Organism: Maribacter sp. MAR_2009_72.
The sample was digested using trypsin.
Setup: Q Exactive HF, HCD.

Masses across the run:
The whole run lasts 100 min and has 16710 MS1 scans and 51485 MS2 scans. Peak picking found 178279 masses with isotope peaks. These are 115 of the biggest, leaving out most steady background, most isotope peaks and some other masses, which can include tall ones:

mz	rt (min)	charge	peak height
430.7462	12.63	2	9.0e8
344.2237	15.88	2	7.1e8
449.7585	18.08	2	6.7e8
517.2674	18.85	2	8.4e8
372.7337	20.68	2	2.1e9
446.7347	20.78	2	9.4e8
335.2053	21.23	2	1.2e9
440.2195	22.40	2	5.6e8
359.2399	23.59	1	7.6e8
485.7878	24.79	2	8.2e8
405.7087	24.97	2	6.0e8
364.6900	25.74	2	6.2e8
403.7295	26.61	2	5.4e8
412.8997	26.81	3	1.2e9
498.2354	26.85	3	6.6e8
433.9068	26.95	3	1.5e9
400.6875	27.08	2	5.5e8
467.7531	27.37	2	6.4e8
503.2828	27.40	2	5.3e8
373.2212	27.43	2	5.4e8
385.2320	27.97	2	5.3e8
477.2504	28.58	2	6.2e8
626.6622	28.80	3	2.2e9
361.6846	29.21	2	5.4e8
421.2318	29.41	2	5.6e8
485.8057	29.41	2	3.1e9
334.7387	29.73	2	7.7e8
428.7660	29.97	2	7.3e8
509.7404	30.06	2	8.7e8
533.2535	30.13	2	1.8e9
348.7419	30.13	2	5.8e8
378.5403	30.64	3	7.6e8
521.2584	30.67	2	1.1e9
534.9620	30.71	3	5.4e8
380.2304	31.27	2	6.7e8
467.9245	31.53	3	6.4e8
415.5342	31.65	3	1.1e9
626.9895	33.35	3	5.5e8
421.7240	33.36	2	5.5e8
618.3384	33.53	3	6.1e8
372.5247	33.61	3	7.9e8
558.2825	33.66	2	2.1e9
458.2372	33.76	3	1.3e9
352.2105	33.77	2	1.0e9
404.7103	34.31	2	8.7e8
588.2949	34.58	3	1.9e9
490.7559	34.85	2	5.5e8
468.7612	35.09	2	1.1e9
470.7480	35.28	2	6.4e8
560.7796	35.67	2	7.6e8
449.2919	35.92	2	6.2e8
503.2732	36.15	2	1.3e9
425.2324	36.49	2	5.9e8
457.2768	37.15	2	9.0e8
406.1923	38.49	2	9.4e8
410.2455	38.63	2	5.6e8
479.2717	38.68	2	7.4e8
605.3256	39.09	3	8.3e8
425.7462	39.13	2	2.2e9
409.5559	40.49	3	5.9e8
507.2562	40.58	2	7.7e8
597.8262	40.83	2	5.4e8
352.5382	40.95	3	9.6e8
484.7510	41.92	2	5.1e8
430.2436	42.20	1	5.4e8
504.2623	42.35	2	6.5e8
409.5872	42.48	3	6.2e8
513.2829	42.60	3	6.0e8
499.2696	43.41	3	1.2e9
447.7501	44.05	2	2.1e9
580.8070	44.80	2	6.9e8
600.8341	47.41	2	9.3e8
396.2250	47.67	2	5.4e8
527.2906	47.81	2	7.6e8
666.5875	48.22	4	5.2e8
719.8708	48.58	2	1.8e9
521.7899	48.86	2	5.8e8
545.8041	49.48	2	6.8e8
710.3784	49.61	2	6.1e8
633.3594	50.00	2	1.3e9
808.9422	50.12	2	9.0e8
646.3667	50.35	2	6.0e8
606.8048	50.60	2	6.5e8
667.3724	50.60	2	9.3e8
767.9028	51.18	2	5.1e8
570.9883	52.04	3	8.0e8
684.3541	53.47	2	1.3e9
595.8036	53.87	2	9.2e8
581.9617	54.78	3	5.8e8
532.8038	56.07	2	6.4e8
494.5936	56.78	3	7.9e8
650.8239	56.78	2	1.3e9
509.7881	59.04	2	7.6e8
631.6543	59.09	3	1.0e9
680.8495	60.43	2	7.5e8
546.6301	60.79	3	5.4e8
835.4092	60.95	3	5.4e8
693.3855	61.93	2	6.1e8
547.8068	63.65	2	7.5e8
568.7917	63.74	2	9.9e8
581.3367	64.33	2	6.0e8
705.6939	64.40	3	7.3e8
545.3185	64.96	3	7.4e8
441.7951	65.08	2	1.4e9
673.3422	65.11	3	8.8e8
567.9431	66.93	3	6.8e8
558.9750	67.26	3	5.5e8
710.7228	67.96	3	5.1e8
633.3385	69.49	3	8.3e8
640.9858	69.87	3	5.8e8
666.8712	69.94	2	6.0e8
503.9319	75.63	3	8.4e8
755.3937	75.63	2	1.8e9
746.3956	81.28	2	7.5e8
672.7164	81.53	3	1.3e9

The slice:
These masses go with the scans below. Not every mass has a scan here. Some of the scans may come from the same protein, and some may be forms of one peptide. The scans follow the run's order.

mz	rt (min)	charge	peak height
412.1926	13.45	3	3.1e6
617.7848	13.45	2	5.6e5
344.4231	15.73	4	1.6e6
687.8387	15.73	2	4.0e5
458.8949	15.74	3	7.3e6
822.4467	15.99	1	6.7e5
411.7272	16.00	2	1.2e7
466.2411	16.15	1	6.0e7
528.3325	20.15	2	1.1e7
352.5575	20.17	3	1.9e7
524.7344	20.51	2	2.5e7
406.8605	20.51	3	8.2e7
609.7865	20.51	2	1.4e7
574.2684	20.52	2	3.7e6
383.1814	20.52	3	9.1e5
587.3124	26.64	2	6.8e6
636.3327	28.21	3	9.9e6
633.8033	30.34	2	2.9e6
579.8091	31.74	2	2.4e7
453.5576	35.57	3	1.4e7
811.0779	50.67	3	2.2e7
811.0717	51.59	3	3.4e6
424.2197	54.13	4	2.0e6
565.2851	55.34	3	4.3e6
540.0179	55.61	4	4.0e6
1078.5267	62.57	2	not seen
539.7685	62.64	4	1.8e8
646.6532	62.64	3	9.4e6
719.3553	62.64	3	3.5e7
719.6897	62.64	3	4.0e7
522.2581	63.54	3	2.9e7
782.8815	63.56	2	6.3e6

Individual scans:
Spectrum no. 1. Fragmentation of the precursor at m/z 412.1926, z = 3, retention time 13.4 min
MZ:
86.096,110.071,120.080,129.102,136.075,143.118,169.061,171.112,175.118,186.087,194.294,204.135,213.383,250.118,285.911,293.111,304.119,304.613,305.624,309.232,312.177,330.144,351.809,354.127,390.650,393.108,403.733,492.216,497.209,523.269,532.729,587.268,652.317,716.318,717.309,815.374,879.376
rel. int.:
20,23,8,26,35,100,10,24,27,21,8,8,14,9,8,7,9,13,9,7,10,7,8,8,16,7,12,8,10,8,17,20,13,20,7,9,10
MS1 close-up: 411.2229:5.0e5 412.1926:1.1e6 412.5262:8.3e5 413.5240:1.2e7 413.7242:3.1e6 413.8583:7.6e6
Hits:
1. AVANYEQM[+15.9949]HR	0.99
From: Two component transcriptional regulator, LytTR family (SAMN05192540_3394, A0A1H4T8U6, Maribacter dokdonensis)
What each peak is: 175.118 is y1 +R | 312.177 is y2 +H | 587.268 is y4 +QM[+15.9949] | 716.318 is y5 +E | 879.376 is y6 +Y | 497.209 is y7++ +N | 532.729 is y8++ +A | 171.112 is b2 +AV | 523.269 is y4-CH4SO | 652.317 is y5-CH4SO | 815.374 is y6-CH4SO | 143.118 is a2 | 186.087 is AN internal | 293.111 is YE internal | 110.071 is imm H | 136.075 is imm Y

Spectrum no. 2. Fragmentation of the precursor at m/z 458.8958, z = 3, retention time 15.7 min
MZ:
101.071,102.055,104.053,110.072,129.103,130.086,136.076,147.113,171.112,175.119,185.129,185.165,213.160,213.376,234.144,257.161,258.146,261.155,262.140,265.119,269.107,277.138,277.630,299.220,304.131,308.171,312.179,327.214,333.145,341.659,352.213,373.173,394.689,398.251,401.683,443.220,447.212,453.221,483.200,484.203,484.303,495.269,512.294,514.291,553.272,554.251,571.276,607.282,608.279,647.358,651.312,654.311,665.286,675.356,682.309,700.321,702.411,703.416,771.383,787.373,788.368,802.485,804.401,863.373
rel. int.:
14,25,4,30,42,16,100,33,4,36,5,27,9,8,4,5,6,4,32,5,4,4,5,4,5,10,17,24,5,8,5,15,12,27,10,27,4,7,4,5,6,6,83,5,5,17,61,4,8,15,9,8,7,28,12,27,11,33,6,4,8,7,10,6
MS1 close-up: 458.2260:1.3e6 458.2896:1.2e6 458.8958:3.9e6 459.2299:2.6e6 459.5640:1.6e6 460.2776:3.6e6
Hits:
1. RAVANYEQMHR	0.99
From: Two component transcriptional regulator, LytTR family (SAMN05192540_3394, A0A1H4T8U6, Maribacter dokdonensis)
What each peak is: 175.119 is y1 +R | 312.179 is y2 +H | 443.220 is y3 +M | 571.276 is y4 +Q | 700.321 is y5 +E | 327.214 is b3 +RAV | 398.251 is b4 +A | 512.294 is b5 +N | 675.356 is b6 +Y | 804.401 is b7 +E | 554.251 is y4-NH3 | 277.630 is y4-NH3++ | 682.309 is y5-H2O | 341.659 is y5-H2O++ | 495.269 is b5-NH3 | 787.373 is b7-NH3 | 299.220 is a3 | 484.303 is a5 | 453.221 is precursor-NH3+++ | 171.112 is AV internal | 269.107 is MH internal | 101.071 is imm Q | 102.055 is imm E | 104.053 is imm M | 110.072 is imm H | 136.076 is imm Y

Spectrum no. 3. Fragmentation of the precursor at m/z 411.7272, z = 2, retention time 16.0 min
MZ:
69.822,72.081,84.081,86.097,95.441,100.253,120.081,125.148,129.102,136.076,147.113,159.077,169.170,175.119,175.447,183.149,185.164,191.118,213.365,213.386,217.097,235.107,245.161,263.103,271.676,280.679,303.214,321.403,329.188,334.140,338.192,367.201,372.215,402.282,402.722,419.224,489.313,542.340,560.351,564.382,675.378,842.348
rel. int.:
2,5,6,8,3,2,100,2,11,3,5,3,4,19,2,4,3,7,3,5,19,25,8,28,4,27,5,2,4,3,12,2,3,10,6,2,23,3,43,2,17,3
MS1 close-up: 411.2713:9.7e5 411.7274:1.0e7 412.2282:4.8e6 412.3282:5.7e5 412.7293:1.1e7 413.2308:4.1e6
Hits:
1. FDASVKR	0.99
From: Two component transcriptional regulator, LytTR family (SAMN05192540_3394, A0A1H4T8U6, Maribacter dokdonensis)
What each peak is: 175.119 is y1 +R | 303.214 is y2 +K | 402.282 is y3 +V | 489.313 is y4 +S | 245.161 is y4++ | 560.351 is y5 +A | 280.679 is y5++ | 675.378 is y6 +D | 338.192 is y6++ | 263.103 is b2 +FD | 334.140 is b3 +A | 542.340 is y5-H2O | 271.676 is y5-H2O++ | 329.188 is y6-H2O++ | 235.107 is a2 | 402.722 is precursor-H2O++ | 159.077 is AS internal | 72.081 is imm V | 84.081 is imm K-NH3 | 120.081 is imm F

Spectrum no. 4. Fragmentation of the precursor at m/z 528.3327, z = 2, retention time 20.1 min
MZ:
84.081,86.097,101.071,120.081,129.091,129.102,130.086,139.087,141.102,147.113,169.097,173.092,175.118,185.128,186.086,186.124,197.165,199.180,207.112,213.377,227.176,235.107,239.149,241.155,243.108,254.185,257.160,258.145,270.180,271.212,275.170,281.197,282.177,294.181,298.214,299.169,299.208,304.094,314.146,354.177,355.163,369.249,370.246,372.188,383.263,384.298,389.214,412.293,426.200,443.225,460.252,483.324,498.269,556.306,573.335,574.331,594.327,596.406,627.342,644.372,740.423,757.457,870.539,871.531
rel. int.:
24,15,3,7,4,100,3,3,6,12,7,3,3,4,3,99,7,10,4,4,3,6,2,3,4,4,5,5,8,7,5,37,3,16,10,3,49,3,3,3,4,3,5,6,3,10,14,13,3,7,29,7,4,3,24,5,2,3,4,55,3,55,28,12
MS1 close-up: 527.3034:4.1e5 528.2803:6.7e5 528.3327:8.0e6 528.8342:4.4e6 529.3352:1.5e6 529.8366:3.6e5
Hits:
1. GKIIAIANQK	0.99
From: Chromosome partitioning protein (SAMN05192540_2491, A0A1H4Q6R2, Maribacter dokdonensis)
What each peak is: 147.113 is y1 +K | 275.170 is y2 +Q | 389.214 is y3 +N | 460.252 is y4 +A | 573.335 is y5 +I | 644.372 is y6 +A | 757.457 is y7 +I | 870.539 is y8 +I | 186.124 is b2 +GK | 299.208 is b3 +I | 412.293 is b4 +I | 483.324 is b5 +A | 129.102 is y1-H2O | 130.086 is y1-NH3 | 257.160 is y2-H2O | 258.145 is y2-NH3 | 372.188 is y3-NH3 | 443.225 is y4-NH3 | 556.306 is y5-NH3 | 627.342 is y6-NH3 | 740.423 is y7-NH3 | 169.097 is b2-NH3 | 281.197 is b3-H2O | 271.212 is a3 | 384.298 is a4 | 185.128 is IA internal | 186.086 is AN internal | 199.180 is II-CO internal | 227.176 is II internal | 243.108 is NQ internal | 298.214 is IIA internal | 299.169 is IAN internal | 314.146 is ANQ internal | 369.249 is IAIA internal | 84.081 is imm K-NH3 | 86.097 is imm L/I | 101.071 is imm Q

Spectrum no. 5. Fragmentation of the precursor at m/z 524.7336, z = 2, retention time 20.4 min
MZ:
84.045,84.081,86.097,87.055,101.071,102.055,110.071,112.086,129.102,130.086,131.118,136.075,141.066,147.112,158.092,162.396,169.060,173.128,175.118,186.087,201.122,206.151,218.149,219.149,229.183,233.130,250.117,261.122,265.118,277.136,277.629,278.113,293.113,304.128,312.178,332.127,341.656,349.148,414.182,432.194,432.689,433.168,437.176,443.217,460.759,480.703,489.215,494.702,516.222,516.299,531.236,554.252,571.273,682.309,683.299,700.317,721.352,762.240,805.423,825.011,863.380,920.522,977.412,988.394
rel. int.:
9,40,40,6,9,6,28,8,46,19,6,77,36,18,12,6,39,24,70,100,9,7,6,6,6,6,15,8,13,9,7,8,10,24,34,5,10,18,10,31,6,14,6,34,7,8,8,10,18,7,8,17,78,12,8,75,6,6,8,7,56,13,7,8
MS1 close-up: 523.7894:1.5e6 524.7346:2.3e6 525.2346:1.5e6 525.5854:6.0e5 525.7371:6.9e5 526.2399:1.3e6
Relative to scan 2, the neutral mass is about 326.21 Da lighter. Recurring here: scan 2's y1, y2, y3, y4 and y5. Moved by the same mass: that scan's b5 to 186.087 (b2 here), b6 to 349.148 (b3 here).
Hits:
1. ANYEQMHR	0.99
From: Two component transcriptional regulator, LytTR family (SAMN05192540_3394, A0A1H4T8U6, Maribacter dokdonensis)
What each peak is: 175.118 is y1 +R | 312.178 is y2 +H | 443.217 is y3 +M | 571.273 is y4 +Q | 700.317 is y5 +E | 863.380 is y6 +Y | 432.194 is y6++ | 489.215 is y7++ +N | 186.087 is b2 +AN | 349.148 is b3 +Y | 554.252 is y4-NH3 | 277.629 is y4-NH3++ | 682.309 is y5-H2O | 341.656 is y5-H2O++ | 480.703 is y7-NH3++ | 169.060 is b2-NH3 | 332.127 is b3-NH3 | 158.092 is a2 | 516.222 is precursor-NH3++ | 250.117 is NY-CO internal | 265.118 is YE-CO internal | 278.113 is NY internal | 293.113 is YE internal | 84.045 is imm E-H2O | 87.055 is imm N | 101.071 is imm Q | 102.055 is imm E | 110.071 is imm H | 112.086 is imm R-NH3 | 136.075 is imm Y

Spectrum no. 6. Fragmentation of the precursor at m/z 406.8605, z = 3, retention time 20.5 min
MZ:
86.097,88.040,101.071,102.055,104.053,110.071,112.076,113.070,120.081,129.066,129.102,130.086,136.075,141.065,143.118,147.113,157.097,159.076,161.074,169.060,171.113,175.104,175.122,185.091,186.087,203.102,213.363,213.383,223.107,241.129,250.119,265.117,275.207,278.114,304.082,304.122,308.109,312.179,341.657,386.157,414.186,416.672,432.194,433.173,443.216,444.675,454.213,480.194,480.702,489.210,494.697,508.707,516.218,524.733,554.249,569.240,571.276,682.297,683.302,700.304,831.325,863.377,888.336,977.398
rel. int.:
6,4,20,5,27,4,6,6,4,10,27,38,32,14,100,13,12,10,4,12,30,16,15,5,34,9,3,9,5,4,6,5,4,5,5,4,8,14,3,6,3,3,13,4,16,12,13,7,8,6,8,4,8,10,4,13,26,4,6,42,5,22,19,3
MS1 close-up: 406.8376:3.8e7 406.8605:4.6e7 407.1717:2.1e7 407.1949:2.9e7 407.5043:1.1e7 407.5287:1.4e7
Against scan 1, the neutral mass is about 16.00 Da lighter. The peaks in common include scan 1's b2, y1 and y2. Shifted by that mass, divided by the ion's charge: scan 1's y4 to 571.276, y6 to 863.377, y7++ to 489.210, y8++ to 524.733.
Hits:
1. AVANYEQMHR	0.99
From: Two component transcriptional regulator, LytTR family (SAMN05192540_3394, A0A1H4T8U6, Maribacter dokdonensis)
What each peak is: 175.122 is y1 +R | 312.179 is y2 +H | 443.216 is y3 +M | 571.276 is y4 +Q | 863.377 is y6 +YE | 432.194 is y6++ | 489.210 is y7++ +N | 524.733 is y8++ +A | 171.113 is b2 +AV | 554.249 is y4-NH3 | 682.297 is y5-H2O | 683.302 is y5-NH3 | 341.657 is y5-H2O++ | 480.702 is y7-NH3++ | 516.218 is y8-NH3++ | 143.118 is a2 | 186.087 is AN internal | 250.119 is NY-CO internal | 278.114 is NY internal | 101.071 is imm Q | 102.055 is imm E | 104.053 is imm M | 110.071 is imm H | 136.075 is imm Y

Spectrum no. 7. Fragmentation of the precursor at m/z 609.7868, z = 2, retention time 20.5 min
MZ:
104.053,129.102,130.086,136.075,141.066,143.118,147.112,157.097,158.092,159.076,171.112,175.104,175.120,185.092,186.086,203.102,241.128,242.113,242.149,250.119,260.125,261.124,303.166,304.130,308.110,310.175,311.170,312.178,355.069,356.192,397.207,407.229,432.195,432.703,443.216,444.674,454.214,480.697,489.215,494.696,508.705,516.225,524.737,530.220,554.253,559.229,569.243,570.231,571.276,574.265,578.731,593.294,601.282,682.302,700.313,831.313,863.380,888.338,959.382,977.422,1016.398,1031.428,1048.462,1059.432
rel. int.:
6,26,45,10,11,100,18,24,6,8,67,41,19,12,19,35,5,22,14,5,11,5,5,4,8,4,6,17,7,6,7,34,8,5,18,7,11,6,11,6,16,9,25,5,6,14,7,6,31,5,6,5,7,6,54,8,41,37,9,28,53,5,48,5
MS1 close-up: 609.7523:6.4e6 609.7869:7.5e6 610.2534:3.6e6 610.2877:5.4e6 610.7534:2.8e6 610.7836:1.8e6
The same neutral mass as scan 6, in a different charge state and at about the same time. The peaks in common include that scan's y1, y2, y3, y4, y6, y6++, y7++ and y8++.
Hits:
1. AVANYEQMHR	0.99
From: Two component transcriptional regulator, LytTR family (SAMN05192540_3394, A0A1H4T8U6, Maribacter dokdonensis)
What each peak is: 175.120 is y1 +R | 312.178 is y2 +H | 443.216 is y3 +M | 571.276 is y4 +Q | 700.313 is y5 +E | 863.380 is y6 +Y | 432.195 is y6++ | 977.422 is y7 +N | 489.215 is y7++ | 1048.462 is y8 +A | 524.737 is y8++ | 574.265 is y9++ +V | 171.112 is b2 +AV | 242.149 is b3 +A | 356.192 is b4 +N | 158.092 is y1-NH3 | 554.253 is y4-NH3 | 682.302 is y5-H2O | 480.697 is y7-NH3++ | 1031.428 is y8-NH3 | 516.225 is y8-NH3++ | 143.118 is a2 | 186.086 is AN internal | 104.053 is imm M | 136.075 is imm Y

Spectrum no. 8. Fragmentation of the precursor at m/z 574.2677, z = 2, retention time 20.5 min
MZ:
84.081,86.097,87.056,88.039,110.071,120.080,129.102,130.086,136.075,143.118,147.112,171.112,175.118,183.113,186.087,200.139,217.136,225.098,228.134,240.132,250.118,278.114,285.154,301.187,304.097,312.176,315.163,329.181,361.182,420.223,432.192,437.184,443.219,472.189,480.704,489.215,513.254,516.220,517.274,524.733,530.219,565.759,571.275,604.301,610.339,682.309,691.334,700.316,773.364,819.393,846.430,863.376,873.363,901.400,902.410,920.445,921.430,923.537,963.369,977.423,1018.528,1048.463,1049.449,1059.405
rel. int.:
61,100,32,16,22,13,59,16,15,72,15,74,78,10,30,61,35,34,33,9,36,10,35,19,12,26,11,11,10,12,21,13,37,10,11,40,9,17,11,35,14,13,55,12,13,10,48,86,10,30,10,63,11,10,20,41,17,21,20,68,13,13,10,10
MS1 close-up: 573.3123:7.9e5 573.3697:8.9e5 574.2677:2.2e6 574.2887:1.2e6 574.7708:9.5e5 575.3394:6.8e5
Against scan 7, the neutral mass is about 71.04 Da lighter. The two peak together, so the shorter may have broken off the longer in the ion source. The peaks in common include that scan's y4, y5, y6, y6++, y7, y7++, y8 and y8++. Moved by the same mass: scan 7's b3 to 171.112 (b2 here), b4 to 285.154 (b3 here).
Hits:
1. VANYEQMHR	0.99
From: Two component transcriptional regulator, LytTR family (SAMN05192540_3394, A0A1H4T8U6, Maribacter dokdonensis)
What each peak is: 175.118 is y1 +R | 312.176 is y2 +H | 443.219 is y3 +M | 571.275 is y4 +Q | 700.316 is y5 +E | 863.376 is y6 +Y | 432.192 is y6++ | 977.423 is y7 +N | 489.215 is y7++ | 1048.463 is y8 +A | 524.733 is y8++ | 171.112 is b2 +VA | 285.154 is b3 +N | 682.309 is y5-H2O | 480.704 is y7-NH3++ | 516.220 is y8-NH3++ | 143.118 is a2 | 565.759 is precursor-NH3++ | 186.087 is AN internal | 250.118 is NY-CO internal | 278.114 is NY internal | 87.056 is imm N | 110.071 is imm H | 136.075 is imm Y

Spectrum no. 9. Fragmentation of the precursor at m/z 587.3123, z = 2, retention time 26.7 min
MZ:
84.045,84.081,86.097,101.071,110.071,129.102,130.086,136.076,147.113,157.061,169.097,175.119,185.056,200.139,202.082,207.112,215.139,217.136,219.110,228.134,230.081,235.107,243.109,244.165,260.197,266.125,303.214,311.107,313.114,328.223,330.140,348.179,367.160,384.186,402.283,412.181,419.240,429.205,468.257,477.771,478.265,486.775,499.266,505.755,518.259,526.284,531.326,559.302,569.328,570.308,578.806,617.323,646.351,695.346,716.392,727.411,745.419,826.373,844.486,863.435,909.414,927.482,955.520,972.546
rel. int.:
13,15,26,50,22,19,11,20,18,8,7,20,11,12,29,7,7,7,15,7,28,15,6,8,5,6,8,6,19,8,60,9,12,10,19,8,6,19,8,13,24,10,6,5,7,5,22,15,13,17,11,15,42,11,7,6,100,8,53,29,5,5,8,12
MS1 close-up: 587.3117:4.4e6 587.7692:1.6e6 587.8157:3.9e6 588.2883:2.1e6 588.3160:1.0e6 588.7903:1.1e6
Hits:
1. SNQVVDEVRK	0.99
From: Chromosome partitioning protein (SAMN05192540_2491, A0A1H4Q6R2, Maribacter dokdonensis)
What each peak is: 147.113 is y1 +K | 303.214 is y2 +R | 402.283 is y3 +V | 531.326 is y4 +E | 646.351 is y5 +D | 745.419 is y6 +V | 844.486 is y7 +V | 972.546 is y8 +Q | 486.775 is y8++ | 202.082 is b2 +SN | 330.140 is b3 +Q | 429.205 is b4 +V | 129.102 is y1-H2O | 130.086 is y1-NH3 | 727.411 is y6-H2O | 955.520 is y8-NH3 | 477.771 is y8-H2O++ | 478.265 is y8-NH3++ | 185.056 is b2-NH3 | 313.114 is b3-NH3 | 412.181 is b4-NH3 | 505.755 is b9-NH3++ | 578.806 is precursor-NH3++ | 200.139 is QV-CO internal | 228.134 is QV internal | 243.109 is NQ internal | 84.045 is imm E-H2O | 84.081 is imm K-NH3 | 101.071 is imm Q

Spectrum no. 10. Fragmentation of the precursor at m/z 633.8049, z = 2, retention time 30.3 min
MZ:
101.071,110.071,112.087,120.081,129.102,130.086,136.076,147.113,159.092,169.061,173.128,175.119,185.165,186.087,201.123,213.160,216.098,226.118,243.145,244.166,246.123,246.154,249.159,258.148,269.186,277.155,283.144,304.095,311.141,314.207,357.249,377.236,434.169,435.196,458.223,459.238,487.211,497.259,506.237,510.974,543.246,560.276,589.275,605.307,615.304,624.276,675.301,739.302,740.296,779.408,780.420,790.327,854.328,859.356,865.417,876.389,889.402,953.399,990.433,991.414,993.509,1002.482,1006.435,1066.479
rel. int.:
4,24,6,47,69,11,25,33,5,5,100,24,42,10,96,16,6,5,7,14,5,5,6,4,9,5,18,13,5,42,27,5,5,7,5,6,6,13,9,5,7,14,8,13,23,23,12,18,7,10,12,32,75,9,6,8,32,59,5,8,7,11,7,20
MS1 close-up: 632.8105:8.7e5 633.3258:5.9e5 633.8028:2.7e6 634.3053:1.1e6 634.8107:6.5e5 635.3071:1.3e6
Hits:
1. SIIVDDSSM[+15.9949]QR	0.95
From: Two component transcriptional regulator, LytTR family (SAMN05192540_3394, A0A1H4T8U6, Maribacter dokdonensis)
What each peak is: 175.119 is y1 +R | 624.276 is y5 | 739.302 is y6 +D | 854.328 is y7 +D | 953.399 is y8 +V | 1066.479 is y9 +I | 201.123 is b2 +SI | 314.207 is b3 +I | 560.276 is y5-CH4SO | 675.301 is y6-CH4SO | 790.327 is y7-CH4SO | 889.402 is y8-CH4SO | 1002.482 is y9-CH4SO | 173.128 is a2 | 101.071 is imm Q | 112.087 is imm R-NH3

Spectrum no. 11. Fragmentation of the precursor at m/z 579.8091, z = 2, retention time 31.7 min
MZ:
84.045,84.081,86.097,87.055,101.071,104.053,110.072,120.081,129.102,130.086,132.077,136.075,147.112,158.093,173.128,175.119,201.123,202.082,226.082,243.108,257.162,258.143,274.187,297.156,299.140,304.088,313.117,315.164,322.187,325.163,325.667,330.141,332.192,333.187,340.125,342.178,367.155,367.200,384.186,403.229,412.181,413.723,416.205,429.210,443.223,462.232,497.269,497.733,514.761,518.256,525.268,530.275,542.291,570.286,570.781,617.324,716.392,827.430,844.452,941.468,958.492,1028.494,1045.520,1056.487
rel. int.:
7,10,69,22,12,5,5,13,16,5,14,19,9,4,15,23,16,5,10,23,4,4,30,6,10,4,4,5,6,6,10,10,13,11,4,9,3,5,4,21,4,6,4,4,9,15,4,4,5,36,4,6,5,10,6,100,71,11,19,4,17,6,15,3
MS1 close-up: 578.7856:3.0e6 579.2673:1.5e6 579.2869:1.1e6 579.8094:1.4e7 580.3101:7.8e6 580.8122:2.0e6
Hits:
1. LSNQVVDEVR	0.99
From: Chromosome partitioning protein (SAMN05192540_2491, A0A1H4Q6R2, Maribacter dokdonensis)
What each peak is: 175.119 is y1 +R | 274.187 is y2 +V | 403.229 is y3 +E | 518.256 is y4 +D | 617.324 is y5 +V | 716.392 is y6 +V | 844.452 is y7 +Q | 958.492 is y8 +N | 1045.520 is y9 +S | 201.123 is b2 +LS | 315.164 is b3 +N | 443.223 is b4 +Q | 542.291 is b5 +V | 158.093 is y1-NH3 | 257.162 is y2-NH3 | 827.430 is y7-NH3 | 413.723 is y7-H2O++ | 941.468 is y8-NH3 | 1028.494 is y9-NH3 | 297.156 is b3-H2O | 525.268 is b5-NH3 | 173.128 is a2 | 202.082 is SN internal | 243.108 is NQ internal | 330.141 is SNQ internal | 342.178 is NQV internal | 429.210 is SNQV internal | 84.045 is imm E-H2O | 86.097 is imm L/I | 87.055 is imm N | 101.071 is imm Q

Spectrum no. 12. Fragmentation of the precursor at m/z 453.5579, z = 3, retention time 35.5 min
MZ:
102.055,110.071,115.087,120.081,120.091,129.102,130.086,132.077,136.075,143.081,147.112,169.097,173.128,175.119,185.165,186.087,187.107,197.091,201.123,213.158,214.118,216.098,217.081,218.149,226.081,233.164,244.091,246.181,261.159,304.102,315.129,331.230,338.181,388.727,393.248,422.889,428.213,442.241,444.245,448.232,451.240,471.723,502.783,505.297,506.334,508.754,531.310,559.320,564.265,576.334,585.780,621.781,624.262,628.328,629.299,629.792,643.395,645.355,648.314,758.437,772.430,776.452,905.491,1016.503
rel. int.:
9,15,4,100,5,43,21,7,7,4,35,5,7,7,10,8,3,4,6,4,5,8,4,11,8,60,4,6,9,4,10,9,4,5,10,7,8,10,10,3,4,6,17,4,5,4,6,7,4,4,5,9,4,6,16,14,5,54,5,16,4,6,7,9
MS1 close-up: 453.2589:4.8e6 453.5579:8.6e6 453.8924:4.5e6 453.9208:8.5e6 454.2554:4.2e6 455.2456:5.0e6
Hits:
1. VNEDEEHIFVK	0.99
From: Two component transcriptional regulator, LytTR family (SAMN05192540_3394, A0A1H4T8U6, Maribacter dokdonensis)
What each peak is: 147.112 is y1 +K | 246.181 is y2 +V | 393.248 is y3 +F | 506.334 is y4 +I | 643.395 is y5 +H | 772.430 is y6 +E | 451.240 is y7++ +E | 1016.503 is y8 +D | 508.754 is y8++ | 214.118 is b2 +VN | 129.102 is y1-H2O | 130.086 is y1-NH3 | 442.241 is y7-H2O++ | 564.265 is y9-H2O++ | 621.781 is y10-NH3++ | 197.091 is b2-NH3 | 102.055 is imm E | 110.071 is imm H | 120.081 is imm F

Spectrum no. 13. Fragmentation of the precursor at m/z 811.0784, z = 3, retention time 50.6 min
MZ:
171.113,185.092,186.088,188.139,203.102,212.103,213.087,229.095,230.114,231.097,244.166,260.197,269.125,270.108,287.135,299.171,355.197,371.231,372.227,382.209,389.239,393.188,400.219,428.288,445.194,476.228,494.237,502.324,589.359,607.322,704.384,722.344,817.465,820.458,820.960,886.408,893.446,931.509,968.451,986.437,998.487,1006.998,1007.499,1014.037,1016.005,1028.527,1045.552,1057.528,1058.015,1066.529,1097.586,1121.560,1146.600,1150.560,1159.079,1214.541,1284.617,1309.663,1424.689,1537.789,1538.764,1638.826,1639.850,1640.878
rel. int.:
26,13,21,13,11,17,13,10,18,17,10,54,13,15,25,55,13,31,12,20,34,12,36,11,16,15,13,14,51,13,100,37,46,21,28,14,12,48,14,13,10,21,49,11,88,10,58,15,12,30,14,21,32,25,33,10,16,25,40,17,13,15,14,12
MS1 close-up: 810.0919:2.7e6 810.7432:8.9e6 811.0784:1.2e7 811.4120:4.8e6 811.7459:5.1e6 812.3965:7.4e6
Hits:
1. IGQTPGTHTIDYTNNIDSIEIK picked at isotope +1	0.99
What each peak is: 260.197 is y2 +IK | 389.239 is y3 +E | 502.324 is y4 +I | 589.359 is y5 +S | 704.384 is y6 +D | 817.465 is y7 +I | 931.509 is y8 +N | 1045.552 is y9 +N | 1146.600 is y10 +T | 1309.663 is y11 +Y | 1424.689 is y12 +D | 1638.826 is y14 +TI | 1016.005 is y18++ | 1066.529 is y19++ +T | 1159.079 is y21++ +GQ | 171.113 is b2 +IG | 299.171 is b3 +Q | 400.219 is b4 +T | 893.446 is b9 | 1121.560 is b11 +ID | 1284.617 is b12 +Y | 371.231 is y3-H2O | 1028.527 is y9-NH3 | 1006.998 is y18-H2O++ | 1007.499 is y18-NH3++ | 1057.528 is y19-H2O++ | 1058.015 is y19-NH3++ | 1150.560 is y21-NH3++ | 382.209 is b4-H2O | 372.227 is a4 | 186.088 is GQ internal | 212.103 is QT-H2O internal | 229.095 is NN internal | 230.114 is QT internal | 269.125 is GQT-H2O internal | 287.135 is GQT internal | 393.188 is PGTH internal | 445.194 is DSIE internal | 494.237 is PGTHT internal | 607.322 is PGTHTI internal

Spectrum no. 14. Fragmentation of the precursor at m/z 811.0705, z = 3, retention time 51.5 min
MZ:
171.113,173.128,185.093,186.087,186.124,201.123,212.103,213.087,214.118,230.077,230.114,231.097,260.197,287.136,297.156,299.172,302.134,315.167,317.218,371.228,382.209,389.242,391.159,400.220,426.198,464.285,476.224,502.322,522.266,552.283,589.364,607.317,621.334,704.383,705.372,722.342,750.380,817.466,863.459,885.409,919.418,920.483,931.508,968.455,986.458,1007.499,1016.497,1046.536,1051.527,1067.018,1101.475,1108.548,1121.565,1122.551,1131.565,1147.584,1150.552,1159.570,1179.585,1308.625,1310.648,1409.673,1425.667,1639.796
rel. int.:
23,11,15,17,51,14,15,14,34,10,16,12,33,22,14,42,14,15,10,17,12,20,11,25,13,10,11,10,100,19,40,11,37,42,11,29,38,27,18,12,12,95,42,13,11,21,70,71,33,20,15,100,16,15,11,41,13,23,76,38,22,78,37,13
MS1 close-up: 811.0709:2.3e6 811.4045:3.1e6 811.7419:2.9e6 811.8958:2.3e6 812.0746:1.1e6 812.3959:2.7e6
Hits:
1. IGQTPGTHTIDYTN[+0.9840]NIDSIEIK	0.95
What each peak is: 260.197 is y2 +IK | 389.242 is y3 +E | 502.322 is y4 +I | 704.383 is y6 +DS | 817.466 is y7 +I | 931.508 is y8 +N | 1046.536 is y9 +N[+0.9840] | 1147.584 is y10 +T | 1310.648 is y11 +Y | 1425.667 is y12 +D | 1639.796 is y14 +TI | 1016.497 is y18++ | 1067.018 is y19++ +T | 1159.570 is y21++ +GQ | 171.113 is b2 +IG | 299.172 is b3 +Q | 400.220 is b4 +T | 1121.565 is b11 | 371.228 is y3-H2O | 1007.499 is y18-H2O++ | 1150.552 is y21-H2O++ | 382.209 is b4-H2O | 552.283 is b11-H2O++ | 173.128 is SI-CO internal | 186.087 is GQ internal | 201.123 is SI internal | 212.103 is QT-H2O internal | 230.077 is N[+0.9840]N internal | 230.114 is QT internal | 287.136 is GQT internal | 607.317 is PGTHTI internal

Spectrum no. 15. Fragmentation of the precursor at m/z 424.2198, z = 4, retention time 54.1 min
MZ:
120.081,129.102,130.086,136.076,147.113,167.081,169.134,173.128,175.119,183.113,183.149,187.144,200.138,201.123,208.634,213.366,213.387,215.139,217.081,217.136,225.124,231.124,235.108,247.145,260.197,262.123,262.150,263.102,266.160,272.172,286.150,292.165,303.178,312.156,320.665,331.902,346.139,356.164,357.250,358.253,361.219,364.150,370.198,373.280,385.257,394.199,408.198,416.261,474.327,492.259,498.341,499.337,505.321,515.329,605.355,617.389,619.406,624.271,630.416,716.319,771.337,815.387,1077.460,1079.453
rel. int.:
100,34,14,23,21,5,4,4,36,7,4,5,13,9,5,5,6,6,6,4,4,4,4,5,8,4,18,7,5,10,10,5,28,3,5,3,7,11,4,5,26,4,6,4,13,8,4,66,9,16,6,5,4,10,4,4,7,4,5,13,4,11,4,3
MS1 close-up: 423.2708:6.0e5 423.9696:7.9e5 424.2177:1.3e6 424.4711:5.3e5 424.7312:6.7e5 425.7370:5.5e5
Hits:
1. KHFGDMVFDTVIQR picked at isotope +1	0.99
From: Chromosome partitioning protein (SAMN05192540_2491, A0A1H4Q6R2, Maribacter dokdonensis)
What each peak is: 175.119 is y1 +R | 303.178 is y2 +Q | 416.261 is y3 +I | 208.634 is y3++ | 515.329 is y4 +V | 266.160 is b2 +KH | 716.319 is b6 | 815.387 is b7 +V | 408.198 is b7++ | 286.150 is y2-NH3 | 173.128 is TV-CO internal | 183.113 is TV-H2O internal | 201.123 is TV internal | 217.081 is DT internal | 235.108 is FD-CO internal | 247.145 is VF internal | 263.102 is FD internal | 346.139 is FDT-H2O internal | 364.150 is FDT internal | 120.081 is imm F

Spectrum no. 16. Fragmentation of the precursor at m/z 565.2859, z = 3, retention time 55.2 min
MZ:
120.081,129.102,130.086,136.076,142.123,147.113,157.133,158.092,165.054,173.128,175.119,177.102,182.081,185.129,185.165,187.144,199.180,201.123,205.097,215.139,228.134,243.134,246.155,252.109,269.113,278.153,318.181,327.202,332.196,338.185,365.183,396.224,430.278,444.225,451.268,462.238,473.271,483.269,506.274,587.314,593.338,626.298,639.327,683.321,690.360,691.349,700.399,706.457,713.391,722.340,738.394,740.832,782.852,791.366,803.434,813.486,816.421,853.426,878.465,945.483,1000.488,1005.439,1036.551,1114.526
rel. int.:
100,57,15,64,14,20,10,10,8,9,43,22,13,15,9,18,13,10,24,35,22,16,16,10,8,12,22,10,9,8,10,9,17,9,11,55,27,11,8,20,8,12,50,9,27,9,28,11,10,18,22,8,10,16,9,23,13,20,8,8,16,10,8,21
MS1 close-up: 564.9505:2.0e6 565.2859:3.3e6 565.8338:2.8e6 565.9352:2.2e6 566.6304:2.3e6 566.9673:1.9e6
Hits:
1. KHFGDMVFDTVIQR picked at isotope +1	0.55
2. NLFEVIGETPGQFDK	0.05
The evidence is split between these peptides.
From: Chromosome partitioning protein (SAMN05192540_2491, A0A1H4Q6R2, Maribacter dokdonensis), if the peptide is right
What each peak is, assuming the first: 175.119 is y1 +R | 878.465 is y7 | 158.092 is y1-NH3 | 713.391 is y6-H2O | 120.081 is imm F

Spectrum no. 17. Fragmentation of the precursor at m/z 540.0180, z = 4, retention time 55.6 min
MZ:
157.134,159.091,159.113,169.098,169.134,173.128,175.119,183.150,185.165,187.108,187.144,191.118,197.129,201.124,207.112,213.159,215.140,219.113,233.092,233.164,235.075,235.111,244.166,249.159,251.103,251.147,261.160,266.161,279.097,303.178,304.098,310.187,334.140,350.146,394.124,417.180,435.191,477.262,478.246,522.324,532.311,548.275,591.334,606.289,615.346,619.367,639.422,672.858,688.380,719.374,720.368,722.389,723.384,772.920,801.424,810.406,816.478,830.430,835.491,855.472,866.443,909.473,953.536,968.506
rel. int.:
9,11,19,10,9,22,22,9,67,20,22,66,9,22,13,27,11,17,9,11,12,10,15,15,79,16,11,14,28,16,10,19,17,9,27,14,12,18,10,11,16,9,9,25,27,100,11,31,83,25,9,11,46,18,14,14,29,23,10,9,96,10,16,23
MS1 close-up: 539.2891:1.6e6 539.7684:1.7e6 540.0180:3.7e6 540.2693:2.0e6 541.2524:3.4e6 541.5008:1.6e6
Hits:
1. AFDYDVTDYLHKPITMAR picked at isotope +1	0.99
From: Two component transcriptional regulator, LytTR family (SAMN05192540_3394, A0A1H4T8U6, Maribacter dokdonensis)
What each peak is: 175.119 is y1 +R | 478.246 is y4 +TMA | 591.334 is y5 +I | 688.380 is y6 +P | 816.478 is y7 +K | 953.536 is y8 +H | 615.346 is y10++ +YL | 672.858 is y11++ +D | 723.384 is y12++ +T | 772.920 is y13++ +V | 830.430 is y14++ +D | 219.113 is b2 +AF | 334.140 is b3 +D | 191.118 is a2 | 394.124 is DYD internal

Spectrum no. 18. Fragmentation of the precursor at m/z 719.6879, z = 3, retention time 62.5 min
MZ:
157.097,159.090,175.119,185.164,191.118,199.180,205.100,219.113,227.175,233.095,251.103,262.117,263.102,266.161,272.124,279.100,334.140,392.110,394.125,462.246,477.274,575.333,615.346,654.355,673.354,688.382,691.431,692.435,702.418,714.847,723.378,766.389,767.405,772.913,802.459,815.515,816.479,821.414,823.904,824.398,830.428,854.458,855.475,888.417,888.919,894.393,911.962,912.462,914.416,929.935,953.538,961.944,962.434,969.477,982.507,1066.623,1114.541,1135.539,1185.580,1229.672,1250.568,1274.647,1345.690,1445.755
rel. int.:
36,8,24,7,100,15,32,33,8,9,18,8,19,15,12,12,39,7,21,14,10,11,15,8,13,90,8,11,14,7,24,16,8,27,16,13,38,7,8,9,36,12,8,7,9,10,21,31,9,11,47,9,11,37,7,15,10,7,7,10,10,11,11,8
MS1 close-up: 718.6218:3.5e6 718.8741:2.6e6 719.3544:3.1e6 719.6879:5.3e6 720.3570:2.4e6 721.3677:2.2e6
Hits:
1. AFDYDVTDYLHKPITMAR picked at isotope +1	0.99
From: Two component transcriptional regulator, LytTR family (SAMN05192540_3394, A0A1H4T8U6, Maribacter dokdonensis)
What each peak is: 175.119 is y1 +R | 688.382 is y6 | 816.479 is y7 +K | 953.538 is y8 +H | 477.274 is y8++ | 1066.623 is y9 +L | 1229.672 is y10 +Y | 615.346 is y10++ | 1445.755 is y12 +TD | 723.378 is y12++ | 772.913 is y13++ +V | 830.428 is y14++ +D | 911.962 is y15++ +Y | 969.477 is y16++ +D | 219.113 is b2 +AF | 334.140 is b3 +D | 821.414 is y14-H2O++ | 191.118 is a2 | 205.100 is TM-CO internal | 233.095 is TM internal | 251.103 is DY-CO internal | 263.102 is FD internal | 266.161 is HK internal | 279.100 is DY internal | 394.125 is DYD internal | 912.462 is y15++ M+1

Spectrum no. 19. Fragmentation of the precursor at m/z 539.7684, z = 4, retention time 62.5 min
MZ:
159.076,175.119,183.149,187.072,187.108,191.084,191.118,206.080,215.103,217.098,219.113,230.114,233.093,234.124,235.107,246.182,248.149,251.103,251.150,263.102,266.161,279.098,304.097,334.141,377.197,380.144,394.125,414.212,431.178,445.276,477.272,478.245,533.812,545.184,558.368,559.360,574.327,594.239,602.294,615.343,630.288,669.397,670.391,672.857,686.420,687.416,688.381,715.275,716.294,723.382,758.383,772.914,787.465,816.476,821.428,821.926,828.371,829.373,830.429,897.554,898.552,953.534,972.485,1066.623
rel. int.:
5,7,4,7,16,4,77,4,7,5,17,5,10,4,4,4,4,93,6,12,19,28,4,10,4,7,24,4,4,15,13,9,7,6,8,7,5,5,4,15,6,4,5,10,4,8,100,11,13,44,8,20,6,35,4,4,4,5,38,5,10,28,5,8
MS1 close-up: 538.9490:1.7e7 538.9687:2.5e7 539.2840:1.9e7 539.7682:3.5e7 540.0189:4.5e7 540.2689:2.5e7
Hits:
1. AFDYDVTDYLHKPITMAR	0.99
From: Two component transcriptional regulator, LytTR family (SAMN05192540_3394, A0A1H4T8U6, Maribacter dokdonensis)
What each peak is: 175.119 is y1 +R | 377.197 is y3 +MA | 478.245 is y4 +T | 688.381 is y6 +PI | 816.476 is y7 +K | 953.534 is y8 +H | 477.272 is y8++ | 1066.623 is y9 +L | 533.812 is y9++ | 615.343 is y10++ +Y | 672.857 is y11++ +D | 723.382 is y12++ +T | 772.914 is y13++ +V | 830.429 is y14++ +D | 219.113 is b2 +AF | 334.141 is b3 +D | 821.428 is y14-H2O++ | 191.118 is a2 | 187.108 is DV-CO internal | 215.103 is DV internal | 235.107 is FD-CO internal | 251.103 is DY-CO internal | 251.150 is LH internal | 263.102 is FD internal | 266.161 is HK internal | 279.098 is DY internal | 380.144 is TDY internal | 394.125 is DYD internal | 414.212 is YLH internal | 431.178 is DVTD internal | 821.926 is y14-H2O++ M+1

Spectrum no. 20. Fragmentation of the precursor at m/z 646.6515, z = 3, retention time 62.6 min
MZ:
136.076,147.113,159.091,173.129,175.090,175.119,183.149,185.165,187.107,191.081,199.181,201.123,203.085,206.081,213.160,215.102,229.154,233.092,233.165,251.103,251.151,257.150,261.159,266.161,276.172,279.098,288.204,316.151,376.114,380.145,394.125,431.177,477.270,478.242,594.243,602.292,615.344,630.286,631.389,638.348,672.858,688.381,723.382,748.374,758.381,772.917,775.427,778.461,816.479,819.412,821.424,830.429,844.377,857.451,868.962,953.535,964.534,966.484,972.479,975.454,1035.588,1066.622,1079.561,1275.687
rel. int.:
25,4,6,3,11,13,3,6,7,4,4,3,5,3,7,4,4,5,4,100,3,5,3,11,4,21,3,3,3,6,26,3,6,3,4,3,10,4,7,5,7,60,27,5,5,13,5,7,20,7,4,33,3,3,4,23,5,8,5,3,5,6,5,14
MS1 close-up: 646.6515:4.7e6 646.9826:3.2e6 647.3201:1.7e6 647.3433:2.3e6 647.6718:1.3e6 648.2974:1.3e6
Against scan 19, this peptide measures about 218.11 Da lighter. The two peak together, so the shorter may have broken off the longer in the ion source. Recurring here: scan 19's y8, y8++, y9, y10++, y11++, y12++, y13++ and y14++.
Hits:
1. DYDVTDYLHKPITMAR	0.99
From: Two component transcriptional regulator, LytTR family (SAMN05192540_3394, A0A1H4T8U6, Maribacter dokdonensis)
What each peak is: 175.119 is y1 +R | 478.242 is y4 +TMA | 688.381 is y6 +PI | 816.479 is y7 +K | 953.535 is y8 +H | 477.270 is y8++ | 1066.622 is y9 +L | 615.344 is y10++ +Y | 672.858 is y11++ +D | 723.382 is y12++ +T | 772.917 is y13++ +V | 830.429 is y14++ +D | 279.098 is b2 +DY | 394.125 is b3 +D | 594.243 is b5 +VT | 821.424 is y14-H2O++ | 376.114 is b3-H2O | 251.103 is a2 | 173.129 is VT-CO internal | 175.090 is MA-CO internal | 187.107 is DV-CO internal | 201.123 is VT internal | 203.085 is MA internal | 215.102 is DV internal | 251.151 is LH internal | 266.161 is HK internal | 316.151 is DVT internal | 380.145 is TDY internal | 431.177 is DVTD internal | 136.076 is imm Y

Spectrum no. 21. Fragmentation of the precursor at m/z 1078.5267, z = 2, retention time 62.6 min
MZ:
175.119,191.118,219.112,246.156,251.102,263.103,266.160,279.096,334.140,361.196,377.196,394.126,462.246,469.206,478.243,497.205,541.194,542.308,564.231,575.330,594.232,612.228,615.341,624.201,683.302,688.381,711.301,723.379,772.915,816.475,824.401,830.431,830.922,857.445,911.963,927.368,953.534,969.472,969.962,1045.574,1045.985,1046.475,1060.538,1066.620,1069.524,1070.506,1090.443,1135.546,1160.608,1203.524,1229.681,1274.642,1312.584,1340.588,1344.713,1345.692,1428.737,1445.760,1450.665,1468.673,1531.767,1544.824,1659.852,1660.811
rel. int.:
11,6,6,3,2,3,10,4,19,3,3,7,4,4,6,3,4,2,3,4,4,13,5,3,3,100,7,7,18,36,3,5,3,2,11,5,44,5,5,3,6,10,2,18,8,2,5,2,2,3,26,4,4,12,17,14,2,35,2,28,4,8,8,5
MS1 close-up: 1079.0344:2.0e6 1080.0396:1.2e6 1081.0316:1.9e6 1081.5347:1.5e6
The same neutral mass as scan 19, in a different charge state and at about the same time. Recurring here: that scan's y6, y7, y8, y9, y10++, y12++, y13++ and y14++.
Hits:
1. AFDYDVTDYLHKPITMAR	0.99
From: Two component transcriptional regulator, LytTR family (SAMN05192540_3394, A0A1H4T8U6, Maribacter dokdonensis)
What each peak is: 175.119 is y1 +R | 246.156 is y2 +A | 377.196 is y3 +M | 478.243 is y4 +T | 688.381 is y6 +PI | 816.475 is y7 +K | 953.534 is y8 +H | 1066.620 is y9 +L | 1229.681 is y10 +Y | 615.341 is y10++ | 1344.713 is y11 +D | 1445.760 is y12 +T | 723.379 is y12++ | 1544.824 is y13 +V | 772.915 is y13++ | 1659.852 is y14 +D | 830.431 is y14++ | 911.963 is y15++ +Y | 969.472 is y16++ +D | 219.112 is b2 +AF | 334.140 is b3 +D | 497.205 is b4 +Y | 612.228 is b5 +D | 711.301 is b6 +V | 927.368 is b8 +TD | 1090.443 is b9 +Y | 1203.524 is b10 +L | 1340.588 is b11 +H | 1468.673 is b12 +K | 1428.737 is y12-NH3 | 1450.665 is b12-H2O | 1660.811 is b14-H2O | 191.118 is a2 | 469.206 is a4 | 683.302 is a6 | 1312.584 is a11 | 1069.524 is precursor-H2O++ | 251.102 is DY-CO internal | 263.103 is FD internal | 266.160 is HK internal | 279.096 is DY internal | 394.126 is DYD internal | 541.194 is FDYD internal | 542.308 is YLHK internal

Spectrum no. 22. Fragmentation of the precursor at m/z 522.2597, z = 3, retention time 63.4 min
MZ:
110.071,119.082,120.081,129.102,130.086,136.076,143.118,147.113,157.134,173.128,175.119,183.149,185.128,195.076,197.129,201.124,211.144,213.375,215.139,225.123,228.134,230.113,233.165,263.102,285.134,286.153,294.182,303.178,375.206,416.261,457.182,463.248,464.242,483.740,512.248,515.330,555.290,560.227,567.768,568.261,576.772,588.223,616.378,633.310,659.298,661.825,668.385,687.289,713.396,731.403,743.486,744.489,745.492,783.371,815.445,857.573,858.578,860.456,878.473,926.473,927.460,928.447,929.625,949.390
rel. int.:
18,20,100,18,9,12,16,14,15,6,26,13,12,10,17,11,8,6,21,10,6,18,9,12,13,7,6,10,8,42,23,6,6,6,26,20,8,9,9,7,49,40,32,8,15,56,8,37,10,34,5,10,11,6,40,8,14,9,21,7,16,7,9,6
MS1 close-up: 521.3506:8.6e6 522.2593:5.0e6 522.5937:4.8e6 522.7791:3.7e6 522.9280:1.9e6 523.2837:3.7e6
Hits:
1. HFGDMVFDTVIQR	0.99
From: Chromosome partitioning protein (SAMN05192540_2491, A0A1H4Q6R2, Maribacter dokdonensis)
What each peak is: 175.119 is y1 +R | 303.178 is y2 +Q | 416.261 is y3 +I | 515.330 is y4 +V | 616.378 is y5 +T | 731.403 is y6 +D | 878.473 is y7 +F | 285.134 is b2 +HF | 457.182 is b4 +GD | 588.223 is b5 +M | 687.289 is b6 +V | 949.390 is b8 +FD | 286.153 is y2-NH3 | 713.396 is y6-H2O | 860.456 is y7-H2O | 560.227 is a5 | 659.298 is a6 | 173.128 is TV-CO internal | 201.124 is TV internal | 263.102 is FD internal | 110.071 is imm H | 120.081 is imm F

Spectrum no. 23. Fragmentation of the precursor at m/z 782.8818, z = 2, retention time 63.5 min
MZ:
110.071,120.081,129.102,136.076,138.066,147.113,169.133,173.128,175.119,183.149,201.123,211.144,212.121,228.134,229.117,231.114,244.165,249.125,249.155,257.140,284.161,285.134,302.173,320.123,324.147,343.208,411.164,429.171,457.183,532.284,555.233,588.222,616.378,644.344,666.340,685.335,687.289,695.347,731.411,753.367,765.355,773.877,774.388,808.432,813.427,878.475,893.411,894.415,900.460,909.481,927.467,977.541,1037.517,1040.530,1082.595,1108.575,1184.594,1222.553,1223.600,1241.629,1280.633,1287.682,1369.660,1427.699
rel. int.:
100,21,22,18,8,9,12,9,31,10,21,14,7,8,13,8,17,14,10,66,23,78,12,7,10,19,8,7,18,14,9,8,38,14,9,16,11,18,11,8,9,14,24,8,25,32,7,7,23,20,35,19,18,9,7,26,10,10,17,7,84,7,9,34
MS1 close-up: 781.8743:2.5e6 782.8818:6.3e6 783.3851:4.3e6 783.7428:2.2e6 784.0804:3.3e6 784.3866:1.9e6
Same neutral mass as scan 22, in a different charge state and at about the same time. Recurring here: that scan's b2, b4, b5, b6, y1, y5, y6 and y7.
Hits:
1. HFGDMVFDTVIQR	0.99
From: Chromosome partitioning protein (SAMN05192540_2491, A0A1H4Q6R2, Maribacter dokdonensis)
What each peak is: 175.119 is y1 +R | 616.378 is y5 | 731.411 is y6 +D | 878.475 is y7 +F | 977.541 is y8 +V | 1108.575 is y9 +M | 1223.600 is y10 +D | 1280.633 is y11 +G | 1427.699 is y12 +F | 285.134 is b2 +HF | 457.183 is b4 +GD | 588.222 is b5 +M | 687.289 is b6 +V | 324.147 is b3-H2O | 257.140 is a2 | 773.877 is precursor-H2O++ | 173.128 is TV-CO internal | 201.123 is TV internal | 231.114 is MV internal | 320.123 is FGD internal | 110.071 is imm H | 120.081 is imm F
Another precursor seems to contribute: STIVPEDNVITGNVTLYGATAGR, charge 3, m/z 783.41; its peaks: 302.173 is b3 | 532.284 is y6 | 695.347 is y7 | 808.432 is y8 | 909.481 is y9

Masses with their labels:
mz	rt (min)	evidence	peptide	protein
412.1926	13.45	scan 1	AVANYEQM[+15.9949]HR	Two component transcriptional regulator, LytTR family (A0A1H4T8U6)
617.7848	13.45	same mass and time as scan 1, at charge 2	AVANYEQM[+15.9949]HR	Two component transcriptional regulator, LytTR family (A0A1H4T8U6)
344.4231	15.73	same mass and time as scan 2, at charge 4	RAVANYEQMHR	Two component transcriptional regulator, LytTR family (A0A1H4T8U6)
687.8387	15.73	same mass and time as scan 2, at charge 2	RAVANYEQMHR	Two component transcriptional regulator, LytTR family (A0A1H4T8U6)
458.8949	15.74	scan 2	RAVANYEQMHR	Two component transcriptional regulator, LytTR family (A0A1H4T8U6)
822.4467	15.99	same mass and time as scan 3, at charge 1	FDASVKR	Two component transcriptional regulator, LytTR family (A0A1H4T8U6)
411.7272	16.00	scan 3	FDASVKR	Two component transcriptional regulator, LytTR family (A0A1H4T8U6)
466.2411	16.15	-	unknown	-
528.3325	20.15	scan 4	GKIIAIANQK	Chromosome partitioning protein (A0A1H4Q6R2)
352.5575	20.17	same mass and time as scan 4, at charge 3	GKIIAIANQK	Chromosome partitioning protein (A0A1H4Q6R2)
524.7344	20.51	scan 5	ANYEQMHR	Two component transcriptional regulator, LytTR family (A0A1H4T8U6)
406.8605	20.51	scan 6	AVANYEQMHR	Two component transcriptional regulator, LytTR family (A0A1H4T8U6)
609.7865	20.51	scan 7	AVANYEQMHR	Two component transcriptional regulator, LytTR family (A0A1H4T8U6)
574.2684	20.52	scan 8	VANYEQMHR	Two component transcriptional regulator, LytTR family (A0A1H4T8U6)
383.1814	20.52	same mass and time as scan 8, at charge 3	VANYEQMHR	Two component transcriptional regulator, LytTR family (A0A1H4T8U6)
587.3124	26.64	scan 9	SNQVVDEVRK	Chromosome partitioning protein (A0A1H4Q6R2)
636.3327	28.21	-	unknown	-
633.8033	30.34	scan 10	SIIVDDSSM[+15.9949]QR	Two component transcriptional regulator, LytTR family (A0A1H4T8U6)
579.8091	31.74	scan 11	LSNQVVDEVR	Chromosome partitioning protein (A0A1H4Q6R2)
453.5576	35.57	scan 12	VNEDEEHIFVK	Two component transcriptional regulator, LytTR family (A0A1H4T8U6)
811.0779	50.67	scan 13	IGQTPGTHTIDYTNNIDSIEIK picked at isotope +1	-
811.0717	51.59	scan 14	IGQTPGTHTIDYTN[+0.9840]NIDSIEIK	-
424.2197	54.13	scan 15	KHFGDMVFDTVIQR picked at isotope +1	Chromosome partitioning protein (A0A1H4Q6R2)
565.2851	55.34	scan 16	KHFGDMVFDTVIQR picked at isotope +1 (uncertain)	Chromosome partitioning protein (A0A1H4Q6R2), if the peptide is right
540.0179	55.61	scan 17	AFDYDVTDYLHKPITMAR picked at isotope +1	Two component transcriptional regulator, LytTR family (A0A1H4T8U6)
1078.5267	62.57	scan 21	AFDYDVTDYLHKPITMAR	Two component transcriptional regulator, LytTR family (A0A1H4T8U6)
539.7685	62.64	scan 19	AFDYDVTDYLHKPITMAR	Two component transcriptional regulator, LytTR family (A0A1H4T8U6)
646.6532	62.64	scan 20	DYDVTDYLHKPITMAR	Two component transcriptional regulator, LytTR family (A0A1H4T8U6)
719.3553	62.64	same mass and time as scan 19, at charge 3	AFDYDVTDYLHKPITMAR	Two component transcriptional regulator, LytTR family (A0A1H4T8U6)
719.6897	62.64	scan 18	AFDYDVTDYLHKPITMAR picked at isotope +1	Two component transcriptional regulator, LytTR family (A0A1H4T8U6)
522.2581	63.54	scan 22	HFGDMVFDTVIQR	Chromosome partitioning protein (A0A1H4Q6R2)
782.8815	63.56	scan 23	HFGDMVFDTVIQR	Chromosome partitioning protein (A0A1H4Q6R2)

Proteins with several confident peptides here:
- Scans 1, 2, 3, 5, 6, 7, 8, 10, 12, 17, 18, 19, 20 and 21: 9 peptides of Two component transcriptional regulator, LytTR family (SAMN05192540_3394, A0A1H4T8U6, Maribacter dokdonensis). These scans cover residues 5-15 and 89-134 of its 230 residues.
- Scans 4, 9, 11, 15, 22 and 23: 5 peptides of Chromosome partitioning protein (SAMN05192540_2491, A0A1H4Q6R2, Maribacter dokdonensis). These scans cover residues 2-11 and 192-215 of its 257 residues. Scan 16 may belong here too.